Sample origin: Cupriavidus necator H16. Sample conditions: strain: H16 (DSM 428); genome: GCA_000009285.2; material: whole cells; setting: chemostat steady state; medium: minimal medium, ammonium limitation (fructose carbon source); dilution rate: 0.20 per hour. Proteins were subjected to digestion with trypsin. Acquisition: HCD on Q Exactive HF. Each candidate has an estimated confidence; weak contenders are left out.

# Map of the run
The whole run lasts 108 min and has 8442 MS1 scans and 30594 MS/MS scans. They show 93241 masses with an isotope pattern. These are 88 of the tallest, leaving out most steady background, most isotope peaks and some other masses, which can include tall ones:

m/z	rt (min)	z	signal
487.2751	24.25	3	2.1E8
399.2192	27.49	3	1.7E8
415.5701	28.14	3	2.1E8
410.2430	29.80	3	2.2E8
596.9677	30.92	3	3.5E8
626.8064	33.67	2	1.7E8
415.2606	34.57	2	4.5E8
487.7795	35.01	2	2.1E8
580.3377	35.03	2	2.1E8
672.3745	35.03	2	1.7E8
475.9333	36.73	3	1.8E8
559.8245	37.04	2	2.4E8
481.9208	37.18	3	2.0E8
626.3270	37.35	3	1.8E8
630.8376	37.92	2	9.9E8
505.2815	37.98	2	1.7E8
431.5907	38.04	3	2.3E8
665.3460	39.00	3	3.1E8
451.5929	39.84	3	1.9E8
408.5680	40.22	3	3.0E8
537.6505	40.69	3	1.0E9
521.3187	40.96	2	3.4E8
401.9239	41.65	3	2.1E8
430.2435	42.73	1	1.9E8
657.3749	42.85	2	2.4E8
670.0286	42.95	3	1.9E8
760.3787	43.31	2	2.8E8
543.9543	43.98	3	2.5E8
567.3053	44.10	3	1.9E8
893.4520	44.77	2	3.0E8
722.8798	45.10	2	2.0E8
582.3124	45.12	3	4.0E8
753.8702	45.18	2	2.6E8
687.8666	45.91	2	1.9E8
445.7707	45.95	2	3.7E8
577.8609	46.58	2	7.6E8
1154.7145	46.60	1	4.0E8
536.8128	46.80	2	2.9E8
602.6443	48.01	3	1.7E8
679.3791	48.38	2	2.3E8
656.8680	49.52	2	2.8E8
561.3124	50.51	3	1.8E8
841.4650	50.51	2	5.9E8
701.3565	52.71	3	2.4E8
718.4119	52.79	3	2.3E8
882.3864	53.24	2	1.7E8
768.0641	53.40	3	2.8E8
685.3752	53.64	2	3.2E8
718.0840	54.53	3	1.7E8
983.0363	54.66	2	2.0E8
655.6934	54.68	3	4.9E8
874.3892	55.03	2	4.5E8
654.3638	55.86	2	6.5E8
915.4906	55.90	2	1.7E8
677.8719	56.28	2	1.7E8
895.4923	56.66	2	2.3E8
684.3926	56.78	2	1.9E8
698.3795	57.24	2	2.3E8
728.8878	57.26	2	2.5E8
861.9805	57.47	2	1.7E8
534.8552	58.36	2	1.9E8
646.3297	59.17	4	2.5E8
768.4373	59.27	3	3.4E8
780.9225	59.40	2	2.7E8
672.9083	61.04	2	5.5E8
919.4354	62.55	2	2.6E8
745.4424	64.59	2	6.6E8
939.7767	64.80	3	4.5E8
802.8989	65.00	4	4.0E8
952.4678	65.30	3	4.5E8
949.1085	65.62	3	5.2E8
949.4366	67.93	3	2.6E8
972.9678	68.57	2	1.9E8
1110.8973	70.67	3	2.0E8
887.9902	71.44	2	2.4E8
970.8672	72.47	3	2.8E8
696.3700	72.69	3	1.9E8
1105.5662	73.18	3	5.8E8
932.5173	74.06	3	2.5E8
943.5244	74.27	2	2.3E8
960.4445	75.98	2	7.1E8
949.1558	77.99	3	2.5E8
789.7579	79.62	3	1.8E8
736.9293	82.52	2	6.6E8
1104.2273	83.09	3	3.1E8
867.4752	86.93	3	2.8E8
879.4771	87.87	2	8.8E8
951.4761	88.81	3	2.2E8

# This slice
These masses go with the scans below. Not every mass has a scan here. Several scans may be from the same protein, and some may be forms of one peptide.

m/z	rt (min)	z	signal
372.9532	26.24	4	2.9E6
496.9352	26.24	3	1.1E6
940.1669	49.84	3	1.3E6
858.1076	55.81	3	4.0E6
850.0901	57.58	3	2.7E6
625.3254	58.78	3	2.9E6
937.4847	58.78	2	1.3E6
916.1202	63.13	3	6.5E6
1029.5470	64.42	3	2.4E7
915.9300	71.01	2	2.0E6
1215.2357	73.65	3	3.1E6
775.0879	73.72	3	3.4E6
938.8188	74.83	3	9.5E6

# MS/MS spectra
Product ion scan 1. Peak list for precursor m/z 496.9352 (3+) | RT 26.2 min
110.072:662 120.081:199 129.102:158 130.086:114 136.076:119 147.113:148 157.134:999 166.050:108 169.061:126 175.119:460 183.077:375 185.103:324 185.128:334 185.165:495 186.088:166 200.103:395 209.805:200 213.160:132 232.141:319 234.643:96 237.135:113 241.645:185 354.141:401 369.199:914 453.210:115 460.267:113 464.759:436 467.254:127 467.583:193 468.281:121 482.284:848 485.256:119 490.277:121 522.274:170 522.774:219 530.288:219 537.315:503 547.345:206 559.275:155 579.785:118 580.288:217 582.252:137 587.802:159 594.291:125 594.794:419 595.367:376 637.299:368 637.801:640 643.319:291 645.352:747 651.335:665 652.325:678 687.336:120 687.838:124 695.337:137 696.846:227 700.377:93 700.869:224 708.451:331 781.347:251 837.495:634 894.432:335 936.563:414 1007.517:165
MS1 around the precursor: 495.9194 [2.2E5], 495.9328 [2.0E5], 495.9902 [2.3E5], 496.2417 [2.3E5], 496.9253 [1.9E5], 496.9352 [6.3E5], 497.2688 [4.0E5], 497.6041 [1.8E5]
Top hit: AQSEHVELLIHGR - near certain
Protein: DUF2188 domain-containing protein (H16_B1550, Q0K0Y7)
Annotation: 175.119 y1 | 232.141 y2 | 369.199 y3 | 185.103 y3²⁺ | 482.284 y4 | 241.645 y4²⁺ | 595.367 y5 | 708.451 y6 | 837.495 y7 | 936.563 y8 | 537.315 y9²⁺ | 645.352 y11²⁺ | 200.103 b2 | 781.347 b7 | 894.432 b8 | 1007.517 b9 | 460.267 y8-NH3²⁺ | 700.377 y12-H2O²⁺ | 700.869 y12-NH3²⁺ | 183.077 b2-NH3 | 237.135 internal HV | 354.141 internal SEH | 453.210 internal SEHV | 110.072 imm H

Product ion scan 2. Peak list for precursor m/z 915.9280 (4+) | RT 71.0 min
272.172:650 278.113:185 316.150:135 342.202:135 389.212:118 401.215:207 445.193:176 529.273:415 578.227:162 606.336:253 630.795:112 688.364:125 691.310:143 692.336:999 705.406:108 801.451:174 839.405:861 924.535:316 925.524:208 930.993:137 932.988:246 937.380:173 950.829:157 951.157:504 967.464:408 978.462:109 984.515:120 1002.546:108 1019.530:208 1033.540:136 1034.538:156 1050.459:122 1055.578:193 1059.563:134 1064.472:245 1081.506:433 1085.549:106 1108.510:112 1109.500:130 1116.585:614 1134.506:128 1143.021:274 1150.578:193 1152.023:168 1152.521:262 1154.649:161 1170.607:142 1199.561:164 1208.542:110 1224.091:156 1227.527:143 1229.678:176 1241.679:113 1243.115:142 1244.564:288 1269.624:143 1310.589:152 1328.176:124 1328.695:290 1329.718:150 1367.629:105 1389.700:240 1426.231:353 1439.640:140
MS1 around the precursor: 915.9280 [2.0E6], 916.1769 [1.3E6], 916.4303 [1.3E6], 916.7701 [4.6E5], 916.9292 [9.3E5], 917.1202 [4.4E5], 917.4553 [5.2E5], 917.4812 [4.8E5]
Top hit: M(ox)GPFELMDLTGLDVSHPVMESIYNQFYQEPR via the M+1 peak - near certain
Protein: 3-hydroxyacyl-CoA dehydrogenase (paaH2, Q0KCM8)
Annotation: 272.172 y2 | 401.215 y3 | 529.273 y4 | 692.336 y5 | 839.405 y6 | 967.464 y7 | 1081.506 y8 | 1244.564 y9 | 578.227 b5 | 691.310 b6 | 937.380 b8 | 1050.459 b9 | 1208.542 b11 | 978.462 b18²⁺ | 1108.510 b20²⁺ | 1152.023 b21²⁺ | 1064.472 y8-NH3 | 1143.021 b21-H2O²⁺ | 1199.561 b22-H2O²⁺ | 278.113 internal YN | 1152.521 b21²⁺+i

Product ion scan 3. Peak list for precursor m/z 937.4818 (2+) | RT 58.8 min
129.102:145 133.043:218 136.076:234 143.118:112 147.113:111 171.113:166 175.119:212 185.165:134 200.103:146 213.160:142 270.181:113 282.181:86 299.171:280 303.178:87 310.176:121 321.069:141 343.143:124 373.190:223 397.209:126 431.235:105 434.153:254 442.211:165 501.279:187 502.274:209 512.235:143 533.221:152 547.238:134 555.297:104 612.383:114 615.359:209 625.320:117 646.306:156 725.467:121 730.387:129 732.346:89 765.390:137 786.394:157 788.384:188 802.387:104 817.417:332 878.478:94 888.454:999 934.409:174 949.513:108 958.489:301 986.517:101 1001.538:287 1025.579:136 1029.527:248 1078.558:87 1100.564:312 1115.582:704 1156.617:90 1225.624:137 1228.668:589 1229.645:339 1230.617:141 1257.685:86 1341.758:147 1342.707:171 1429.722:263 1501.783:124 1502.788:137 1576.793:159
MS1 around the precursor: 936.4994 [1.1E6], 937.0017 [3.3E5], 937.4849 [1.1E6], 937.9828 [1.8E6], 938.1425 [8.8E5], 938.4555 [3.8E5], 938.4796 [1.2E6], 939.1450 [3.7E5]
Top hit: VLC(cam)C(cam)IINIASDIAQQR - near certain
Protein: 3-hydroxyacyl-CoA dehydrogenase (paaH2, Q0KCM8)
Annotation: 175.119 y1 | 303.178 y2 | 431.235 y3 | 502.274 y4 | 615.359 y5 | 730.387 y6 | 817.417 y7 | 888.454 y8 | 1001.538 y9 | 1115.582 y10 | 1228.668 y11 | 1341.758 y12 | 1501.783 y13 | 213.160 b2 | 373.190 b3 | 533.221 b4 | 646.306 b5 | 986.517 b8 | 185.165 a2 | 200.103 internal AQ | 299.171 internal NIA | 321.069 internal C(cam)C(cam) | 434.153 internal LC(cam)C(cam) | 547.238 internal LC(cam)C(cam)I | 133.043 imm C(cam) | 1502.788 y13+i

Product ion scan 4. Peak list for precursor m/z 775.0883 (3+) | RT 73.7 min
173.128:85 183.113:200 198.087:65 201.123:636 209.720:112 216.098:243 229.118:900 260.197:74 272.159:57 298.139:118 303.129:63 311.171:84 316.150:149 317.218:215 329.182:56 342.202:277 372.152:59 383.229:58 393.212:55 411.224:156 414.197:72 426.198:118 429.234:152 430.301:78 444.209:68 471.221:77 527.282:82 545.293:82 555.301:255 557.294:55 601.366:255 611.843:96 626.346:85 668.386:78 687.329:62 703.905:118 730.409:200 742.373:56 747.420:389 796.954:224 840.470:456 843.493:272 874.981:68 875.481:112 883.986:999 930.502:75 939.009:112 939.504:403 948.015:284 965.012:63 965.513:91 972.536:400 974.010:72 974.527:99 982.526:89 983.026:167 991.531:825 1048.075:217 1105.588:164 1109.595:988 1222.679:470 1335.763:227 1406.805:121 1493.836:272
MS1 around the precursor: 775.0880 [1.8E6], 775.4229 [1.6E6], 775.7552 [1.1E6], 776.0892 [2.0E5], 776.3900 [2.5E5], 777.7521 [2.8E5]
Top hit: LDLSQSSVSALIHELEGNLGLK - near certain
Protein: LysR family transcriptional regulator (E6A55_17185, A0AAE5ZF89)
Annotation: 260.197 y2 | 317.218 y3 | 430.301 y4 | 601.366 y6 | 730.409 y7 | 843.493 y8 | 972.536 y9 | 1109.595 y10 | 555.301 y10²⁺ | 1222.679 y11 | 611.843 y11²⁺ | 1335.763 y12 | 668.386 y12²⁺ | 1406.805 y13 | 703.905 y13²⁺ | 1493.836 y14 | 747.420 y14²⁺ | 796.954 y15²⁺ | 840.470 y16²⁺ | 883.986 y17²⁺ | 948.015 y18²⁺ | 991.531 y19²⁺ | 1048.075 y20²⁺ | 1105.588 y21²⁺ | 229.118 b2 | 342.202 b3 | 429.234 b4 | 557.294 b5 | 874.981 y17-H2O²⁺ | 875.481 y17-NH3²⁺ | 939.009 y18-H2O²⁺ | 939.504 y18-NH3²⁺ | 982.526 y19-H2O²⁺ | 983.026 y19-NH3²⁺ | 411.224 b4-H2O | 201.123 a2 | 198.087 internal SQ-H2O | 216.098 internal SQ | 272.159 internal SAL | 298.139 internal DLS-H2O | 303.129 internal SQS | 311.171 internal LSQ-H2O | 316.150 internal DLS | 329.182 internal LSQ | 414.197 internal LEGN | 444.209 internal DLSQ

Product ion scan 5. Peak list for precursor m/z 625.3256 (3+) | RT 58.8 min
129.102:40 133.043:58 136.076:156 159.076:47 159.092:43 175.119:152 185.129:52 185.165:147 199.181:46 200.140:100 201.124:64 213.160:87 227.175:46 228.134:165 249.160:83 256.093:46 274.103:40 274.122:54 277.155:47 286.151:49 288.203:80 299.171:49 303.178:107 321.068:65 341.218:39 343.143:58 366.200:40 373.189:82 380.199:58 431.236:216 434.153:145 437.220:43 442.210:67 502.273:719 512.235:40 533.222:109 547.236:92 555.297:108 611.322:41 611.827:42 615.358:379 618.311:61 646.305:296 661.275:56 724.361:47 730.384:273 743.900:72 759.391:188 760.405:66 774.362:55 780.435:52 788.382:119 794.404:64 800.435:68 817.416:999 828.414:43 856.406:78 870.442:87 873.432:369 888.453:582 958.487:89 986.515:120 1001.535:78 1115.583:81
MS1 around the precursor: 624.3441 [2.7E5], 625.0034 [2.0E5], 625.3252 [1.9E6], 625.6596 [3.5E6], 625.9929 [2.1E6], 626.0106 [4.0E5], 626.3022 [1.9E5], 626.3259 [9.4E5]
The same neutral mass as scan 3, in a different charge state and at about the same time. Recurring here: scan 3's y3, y4, y5, y6, y7, y8, y9 and y10.
Top hit: VLC(cam)C(cam)IINIASDIAQQR - near certain
Protein: 3-hydroxyacyl-CoA dehydrogenase (paaH2, Q0KCM8)
Annotation: 175.119 y1 | 303.178 y2 | 431.236 y3 | 502.273 y4 | 615.358 y5 | 730.384 y6 | 817.416 y7 | 888.453 y8 | 1001.535 y9 | 1115.583 y10 | 213.160 b2 | 373.189 b3 | 533.222 b4 | 646.305 b5 | 759.391 b6 | 873.432 b7 | 986.515 b8 | 286.151 y2-NH3 | 870.442 y8-H2O | 856.406 b7-NH3 | 185.165 a2 | 618.311 a5 | 159.076 internal AS | 185.129 internal IA | 199.181 internal II-CO | 200.140 internal IN-CO | 227.175 internal II | 228.134 internal IN | 256.093 internal ASD-H2O | 274.103 internal ASD | 274.122 internal LC(cam) | 299.171 internal NIA | 321.068 internal C(cam)C(cam) | 341.218 internal IIN | 434.153 internal LC(cam)C(cam) | 547.236 internal LC(cam)C(cam)I | 133.043 imm C(cam)

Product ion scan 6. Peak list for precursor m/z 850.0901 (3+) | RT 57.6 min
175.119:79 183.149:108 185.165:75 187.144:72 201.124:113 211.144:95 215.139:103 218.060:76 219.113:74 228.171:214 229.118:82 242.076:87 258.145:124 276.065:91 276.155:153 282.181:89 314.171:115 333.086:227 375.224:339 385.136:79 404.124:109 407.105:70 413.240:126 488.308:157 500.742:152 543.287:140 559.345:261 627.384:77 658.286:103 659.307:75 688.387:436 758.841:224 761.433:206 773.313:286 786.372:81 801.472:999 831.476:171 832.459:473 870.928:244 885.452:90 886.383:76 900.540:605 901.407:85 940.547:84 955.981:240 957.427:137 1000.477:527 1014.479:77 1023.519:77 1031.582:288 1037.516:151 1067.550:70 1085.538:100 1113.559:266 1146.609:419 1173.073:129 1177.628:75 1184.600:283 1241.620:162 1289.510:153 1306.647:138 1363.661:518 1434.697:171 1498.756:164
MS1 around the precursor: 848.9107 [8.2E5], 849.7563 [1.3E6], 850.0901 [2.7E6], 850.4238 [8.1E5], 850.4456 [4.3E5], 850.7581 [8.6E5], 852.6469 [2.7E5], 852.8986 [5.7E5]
Top hit: VKPC(cam)GTLEDLAGC(cam)DMVLEAIVEK via the M+1 peak - near certain
Protein: 3-hydroxyacyl-CoA dehydrogenase (paaH2, Q0KCM8)
Annotation: 276.155 y2 | 375.224 y3 | 488.308 y4 | 559.345 y5 | 688.387 y6 | 801.472 y7 | 900.540 y8 | 1031.582 y9 | 1146.609 y10 | 1306.647 y11 | 1363.661 y12 | 1434.697 y13 | 228.171 b2 | 885.452 b8 | 1000.477 b9 | 500.742 b9²⁺ | 1113.559 b10 | 1184.600 b11 | 1241.620 b12 | 758.841 b14²⁺ | 258.145 y2-H2O | 211.144 b2-NH3 | 187.144 internal TL-CO | 201.124 internal DL-CO | 215.139 internal TL | 218.060 internal C(cam)G | 229.118 internal DL | 276.065 internal C(cam)D | 314.171 internal LEA | 333.086 internal GC(cam)D | 404.124 internal AGC(cam)D | 407.105 internal C(cam)DM | 413.240 internal VLEA | 658.286 internal PC(cam)GTLE

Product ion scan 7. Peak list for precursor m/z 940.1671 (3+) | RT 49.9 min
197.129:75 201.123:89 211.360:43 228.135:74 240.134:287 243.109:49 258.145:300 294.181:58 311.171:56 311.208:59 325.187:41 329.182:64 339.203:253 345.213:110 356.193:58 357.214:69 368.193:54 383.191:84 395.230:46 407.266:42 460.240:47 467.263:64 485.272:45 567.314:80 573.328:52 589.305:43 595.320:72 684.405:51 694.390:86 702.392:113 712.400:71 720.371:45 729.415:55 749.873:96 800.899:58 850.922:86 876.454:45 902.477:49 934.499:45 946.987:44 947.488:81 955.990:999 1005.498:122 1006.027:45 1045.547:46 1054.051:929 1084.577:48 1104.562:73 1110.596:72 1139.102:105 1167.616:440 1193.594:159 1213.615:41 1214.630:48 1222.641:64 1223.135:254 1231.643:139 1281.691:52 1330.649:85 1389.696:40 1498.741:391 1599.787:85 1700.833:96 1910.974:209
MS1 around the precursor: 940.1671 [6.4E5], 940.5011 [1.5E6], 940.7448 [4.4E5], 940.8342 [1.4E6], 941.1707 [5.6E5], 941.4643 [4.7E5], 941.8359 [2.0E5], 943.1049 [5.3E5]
Top hit: GVTVQGGLPVPITTPAHGTAFDITQQGR - near certain
Protein: 4-hydroxythreonine-4-phosphate dehydrogenase (BJN34_21105, A0A1U9UUK4)
Annotation: 589.305 y5 | 702.392 y6 | 1193.594 y11 | 1330.649 y12 | 1498.741 y14 | 749.873 y14²⁺ | 1599.787 y15 | 1700.833 y16 | 850.922 y16²⁺ | 1910.974 y18 | 955.990 y18²⁺ | 1054.051 y20²⁺ | 1110.596 y21²⁺ | 1139.102 y22²⁺ | 1167.616 y23²⁺ | 1231.643 y24²⁺ | 258.145 b3 | 357.214 b4 | 485.272 b5 | 712.400 b8 | 946.987 y18-H2O²⁺ | 1222.641 y24-H2O²⁺ | 1223.135 y24-NH3²⁺ | 240.134 b3-H2O | 339.203 b4-H2O | 467.263 b5-H2O | 694.390 b8-H2O | 684.405 a8 | 934.499 precursor-NH3³⁺ | 197.129 internal PV | 201.123 internal VT | 228.135 internal VQ | 243.109 internal QGG | 294.181 internal PVP | 311.171 internal TVQ-H2O | 325.187 internal GGLP | 329.182 internal TVQ | 356.193 internal QGGL | 407.266 internal LPVP | 947.488 y18-H2O²⁺+i

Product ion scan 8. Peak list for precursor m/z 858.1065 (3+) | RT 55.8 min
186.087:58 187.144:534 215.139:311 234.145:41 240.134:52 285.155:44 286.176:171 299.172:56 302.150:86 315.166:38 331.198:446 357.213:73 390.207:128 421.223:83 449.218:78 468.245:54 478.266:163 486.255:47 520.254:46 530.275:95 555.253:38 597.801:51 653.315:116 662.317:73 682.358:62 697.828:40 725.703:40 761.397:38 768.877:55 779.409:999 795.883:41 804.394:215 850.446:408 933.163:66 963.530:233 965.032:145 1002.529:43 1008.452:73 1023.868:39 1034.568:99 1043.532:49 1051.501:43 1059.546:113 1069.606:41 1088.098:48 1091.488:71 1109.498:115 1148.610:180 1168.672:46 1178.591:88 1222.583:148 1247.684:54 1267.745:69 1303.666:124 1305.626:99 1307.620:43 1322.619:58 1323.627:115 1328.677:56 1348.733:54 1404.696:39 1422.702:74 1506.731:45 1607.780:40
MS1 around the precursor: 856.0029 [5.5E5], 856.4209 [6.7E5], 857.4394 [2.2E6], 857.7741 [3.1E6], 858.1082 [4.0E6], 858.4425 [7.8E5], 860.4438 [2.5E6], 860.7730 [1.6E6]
Top hit: TLAAEWGEHNITVNALAPGFFPSK via the M+2 peak - near certain
Protein: SDR family oxidoreductase (H16_A1531, Q0KBF8)
Annotation: 234.145 y2 | 331.198 y3 | 478.266 y4 | 682.358 y6 | 779.409 y7 | 390.207 y7²⁺ | 850.446 y8 | 963.530 y9 | 1034.568 y10 | 1148.610 y11 | 1247.684 y12 | 1348.733 y13 | 1178.591 y22²⁺ | 215.139 b2 | 286.176 b3 | 357.213 b4 | 486.255 b5 | 1109.498 b10 | 555.253 b10²⁺ | 1222.583 b11 | 1323.627 b12 | 662.317 b12²⁺ | 1422.702 b13 | 768.877 b14²⁺ | 1607.780 b15 | 804.394 b15²⁺ | 761.397 y7-H2O | 468.245 b5-H2O | 1091.488 b10-H2O | 1305.626 b12-H2O | 653.315 b12-H2O²⁺ | 1404.696 b13-H2O | 795.883 b15-NH3²⁺ | 187.144 a2 | 186.087 internal NA | 285.155 internal VNA | 299.172 internal NAL | 302.150 internal PGF | 315.166 internal TVN | 449.218 internal PGFF

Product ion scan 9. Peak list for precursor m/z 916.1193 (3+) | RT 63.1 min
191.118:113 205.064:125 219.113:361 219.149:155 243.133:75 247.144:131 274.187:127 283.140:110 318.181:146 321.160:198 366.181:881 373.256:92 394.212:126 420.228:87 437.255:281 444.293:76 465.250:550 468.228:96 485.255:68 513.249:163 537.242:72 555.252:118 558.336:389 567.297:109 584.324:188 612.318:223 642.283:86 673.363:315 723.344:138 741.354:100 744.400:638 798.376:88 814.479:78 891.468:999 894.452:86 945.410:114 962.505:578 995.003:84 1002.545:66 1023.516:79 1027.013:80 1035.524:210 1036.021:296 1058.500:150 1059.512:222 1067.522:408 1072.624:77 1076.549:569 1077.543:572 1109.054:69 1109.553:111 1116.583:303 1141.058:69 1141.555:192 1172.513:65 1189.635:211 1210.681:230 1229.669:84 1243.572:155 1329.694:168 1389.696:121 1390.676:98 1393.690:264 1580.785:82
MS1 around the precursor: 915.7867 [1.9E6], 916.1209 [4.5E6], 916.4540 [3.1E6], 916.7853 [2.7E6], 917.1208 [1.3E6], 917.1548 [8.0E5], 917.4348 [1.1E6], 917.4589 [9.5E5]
Top hit: FAFVFPGQGSQSVGM(ox)LNAFADNAVVR via the M+1 peak - near certain
Protein: Malonyl CoA-acyl carrier protein transacylase (fabD, Q0K8M0)
Annotation: 274.187 y2 | 373.256 y3 | 444.293 y4 | 558.336 y5 | 673.363 y6 | 744.400 y7 | 891.468 y8 | 962.505 y9 | 1076.549 y10 | 1189.635 y11 | 1393.690 y13 | 1067.522 y21²⁺ | 1141.058 y22²⁺ | 219.113 b2 | 366.181 b3 | 465.250 b4 | 612.318 b5 | 894.452 b8 | 1329.694 y13-CH4SO | 1035.524 y21-CH4SO²⁺ | 1109.054 y22-CH4SO²⁺ | 191.118 a2 | 437.255 a4 | 584.324 a5 | 205.064 internal GM(ox) | 219.149 internal FV-CO | 247.144 internal FV | 283.140 internal PGQ | 318.181 internal AFV | 394.212 internal FVF | 555.252 internal PGQGSQ | 1036.021 y21-CH4SO²⁺+i | 1077.543 y10+i | 1109.553 y22-CH4SO²⁺+i | 1141.555 y22²⁺+i

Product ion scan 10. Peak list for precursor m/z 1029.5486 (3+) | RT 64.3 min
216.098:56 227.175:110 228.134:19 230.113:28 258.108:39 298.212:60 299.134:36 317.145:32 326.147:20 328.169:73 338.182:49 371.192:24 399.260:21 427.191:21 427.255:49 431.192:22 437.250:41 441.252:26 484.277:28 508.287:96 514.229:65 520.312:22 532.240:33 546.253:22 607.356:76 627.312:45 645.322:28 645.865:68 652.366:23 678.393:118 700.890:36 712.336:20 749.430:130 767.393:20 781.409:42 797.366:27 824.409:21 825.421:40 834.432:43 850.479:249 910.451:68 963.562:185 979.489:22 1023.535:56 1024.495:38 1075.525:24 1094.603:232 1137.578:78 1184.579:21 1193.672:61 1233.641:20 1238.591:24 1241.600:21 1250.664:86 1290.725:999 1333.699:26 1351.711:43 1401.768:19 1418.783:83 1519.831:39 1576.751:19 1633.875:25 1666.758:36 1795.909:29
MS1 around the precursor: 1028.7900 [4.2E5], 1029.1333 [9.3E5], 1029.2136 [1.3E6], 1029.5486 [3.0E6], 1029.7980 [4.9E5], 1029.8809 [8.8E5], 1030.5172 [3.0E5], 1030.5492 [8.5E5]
Top hit: LIAEGPAEELNLTTNTQPVMLTAAVAVYR via the M+1 peak - near certain
Protein: Malonyl CoA-acyl carrier protein transacylase (fabD, Q0K8M0)
Annotation: 338.182 y2 | 437.250 y3 | 508.287 y4 | 607.356 y5 | 678.393 y6 | 749.430 y7 | 850.479 y8 | 963.562 y9 | 1094.603 y10 | 1193.672 y11 | 1290.725 y12 | 645.865 y12²⁺ | 1418.783 y13 | 1519.831 y14 | 1633.875 y15 | 227.175 b2 | 298.212 b3 | 427.255 b4 | 484.277 b5 | 652.366 b7 | 781.409 b8 | 910.451 b9 | 1023.535 b10 | 1137.578 b11 | 1250.664 b12 | 1351.711 b13 | 1795.909 b17 | 1401.768 y13-NH3 | 700.890 y13-H2O²⁺ | 1233.641 b12-NH3 | 1333.699 b13-H2O | 399.260 a4 | 216.098 internal TN | 228.134 internal LN | 230.113 internal TQ | 258.108 internal AEG | 299.134 internal TTN-H2O | 317.145 internal TTN | 328.169 internal PVM | 371.192 internal IAEG | 441.252 internal PVML

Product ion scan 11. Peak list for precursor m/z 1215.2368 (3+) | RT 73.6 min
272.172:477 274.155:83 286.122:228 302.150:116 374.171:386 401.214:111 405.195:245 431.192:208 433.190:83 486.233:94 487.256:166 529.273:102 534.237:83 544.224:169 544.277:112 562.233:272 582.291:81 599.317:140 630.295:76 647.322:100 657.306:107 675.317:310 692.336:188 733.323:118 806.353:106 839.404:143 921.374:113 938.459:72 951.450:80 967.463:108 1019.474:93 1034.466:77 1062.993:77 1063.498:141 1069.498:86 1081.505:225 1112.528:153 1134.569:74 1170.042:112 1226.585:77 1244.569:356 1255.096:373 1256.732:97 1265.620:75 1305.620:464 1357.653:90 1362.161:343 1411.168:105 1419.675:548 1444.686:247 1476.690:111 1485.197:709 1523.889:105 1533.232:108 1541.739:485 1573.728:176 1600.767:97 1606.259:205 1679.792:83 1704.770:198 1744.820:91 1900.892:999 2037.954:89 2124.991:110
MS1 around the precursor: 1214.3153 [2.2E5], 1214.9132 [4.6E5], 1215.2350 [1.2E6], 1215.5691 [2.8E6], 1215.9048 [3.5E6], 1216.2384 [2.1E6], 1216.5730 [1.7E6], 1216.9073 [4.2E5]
Top hit: MGPFELMDLTGLDVSHPVMESIYNQFYQEPR - near certain
Protein: 3-hydroxyacyl-CoA dehydrogenase (paaH2, Q0KCM8)
Annotation: 272.172 y2 | 401.214 y3 | 529.273 y4 | 692.336 y5 | 839.404 y6 | 967.463 y7 | 1081.505 y8 | 1244.569 y9 | 1357.653 y10 | 1444.686 y11 | 1573.728 y12 | 1704.770 y13 | 1900.892 y15 | 2037.954 y16 | 1019.474 y16²⁺ | 2124.991 y17 | 1062.993 y17²⁺ | 1112.528 y18²⁺ | 1170.042 y19²⁺ | 1226.585 y20²⁺ | 1255.096 y21²⁺ | 1362.161 y23²⁺ | 1419.675 y24²⁺ | 1485.197 y25²⁺ | 1541.739 y26²⁺ | 1606.259 y27²⁺ | 1679.792 y28²⁺ | 286.122 b3 | 433.190 b4 | 562.233 b5 | 675.317 b6 | 806.353 b7 | 1034.466 b9 | 1305.620 b12 | 1476.690 b26²⁺ | 1063.498 y8-H2O | 1411.168 y24-NH3²⁺ | 1533.232 y26-NH3²⁺ | 544.224 b5-H2O | 657.306 b6-H2O | 405.195 a4 | 534.237 a5 | 647.322 a6 | 302.150 internal GPF | 374.171 internal PFE | 431.192 internal GPFE | 487.256 internal PFEL | 733.323 internal PFELMD

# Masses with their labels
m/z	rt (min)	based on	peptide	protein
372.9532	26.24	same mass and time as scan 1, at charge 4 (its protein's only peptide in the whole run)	AQSEHVELLIHGR	DUF2188 domain-containing protein (Q0K0Y7) (rests on one peptide)
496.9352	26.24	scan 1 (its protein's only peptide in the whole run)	AQSEHVELLIHGR	DUF2188 domain-containing protein (Q0K0Y7) (rests on one peptide)
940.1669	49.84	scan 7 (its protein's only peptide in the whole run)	GVTVQGGLPVPITTPAHGTAFDITQQGR	4-hydroxythreonine-4-phosphate dehydrogenase (A0A1U9UUK4) (rests on one peptide)
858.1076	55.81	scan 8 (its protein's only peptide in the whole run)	TLAAEWGEHNITVNALAPGFFPSK via the M+2 peak	SDR family oxidoreductase (Q0KBF8) (rests on one peptide)
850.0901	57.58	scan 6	VKPC(cam)GTLEDLAGC(cam)DMVLEAIVEK via the M+1 peak	paaH2
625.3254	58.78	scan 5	VLC(cam)C(cam)IINIASDIAQQR	paaH2
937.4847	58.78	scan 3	VLC(cam)C(cam)IINIASDIAQQR	paaH2
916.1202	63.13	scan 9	FAFVFPGQGSQSVGM(ox)LNAFADNAVVR via the M+1 peak	fabD
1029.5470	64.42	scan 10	LIAEGPAEELNLTTNTQPVMLTAAVAVYR via the M+1 peak	fabD
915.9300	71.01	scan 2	M(ox)GPFELMDLTGLDVSHPVMESIYNQFYQEPR via the M+1 peak	paaH2
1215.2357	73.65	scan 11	MGPFELMDLTGLDVSHPVMESIYNQFYQEPR	paaH2
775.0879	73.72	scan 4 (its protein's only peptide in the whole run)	LDLSQSSVSALIHELEGNLGLK	LysR family transcriptional regulator (A0AAE5ZF89) (rests on one peptide)
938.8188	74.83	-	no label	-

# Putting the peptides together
- Scans 2, 3, 5, 6 and 11: 3 peptides of 3-hydroxyacyl-CoA dehydrogenase (paaH2, Q0KCM8). These scans cover residues 74-96, 229-259 and 422-437 of its 507 residues.
- Scans 9 and 10: 2 peptides of Malonyl CoA-acyl carrier protein transacylase (fabD, Q0K8M0). These scans cover residues 3-28 and 45-73 of its 309 residues.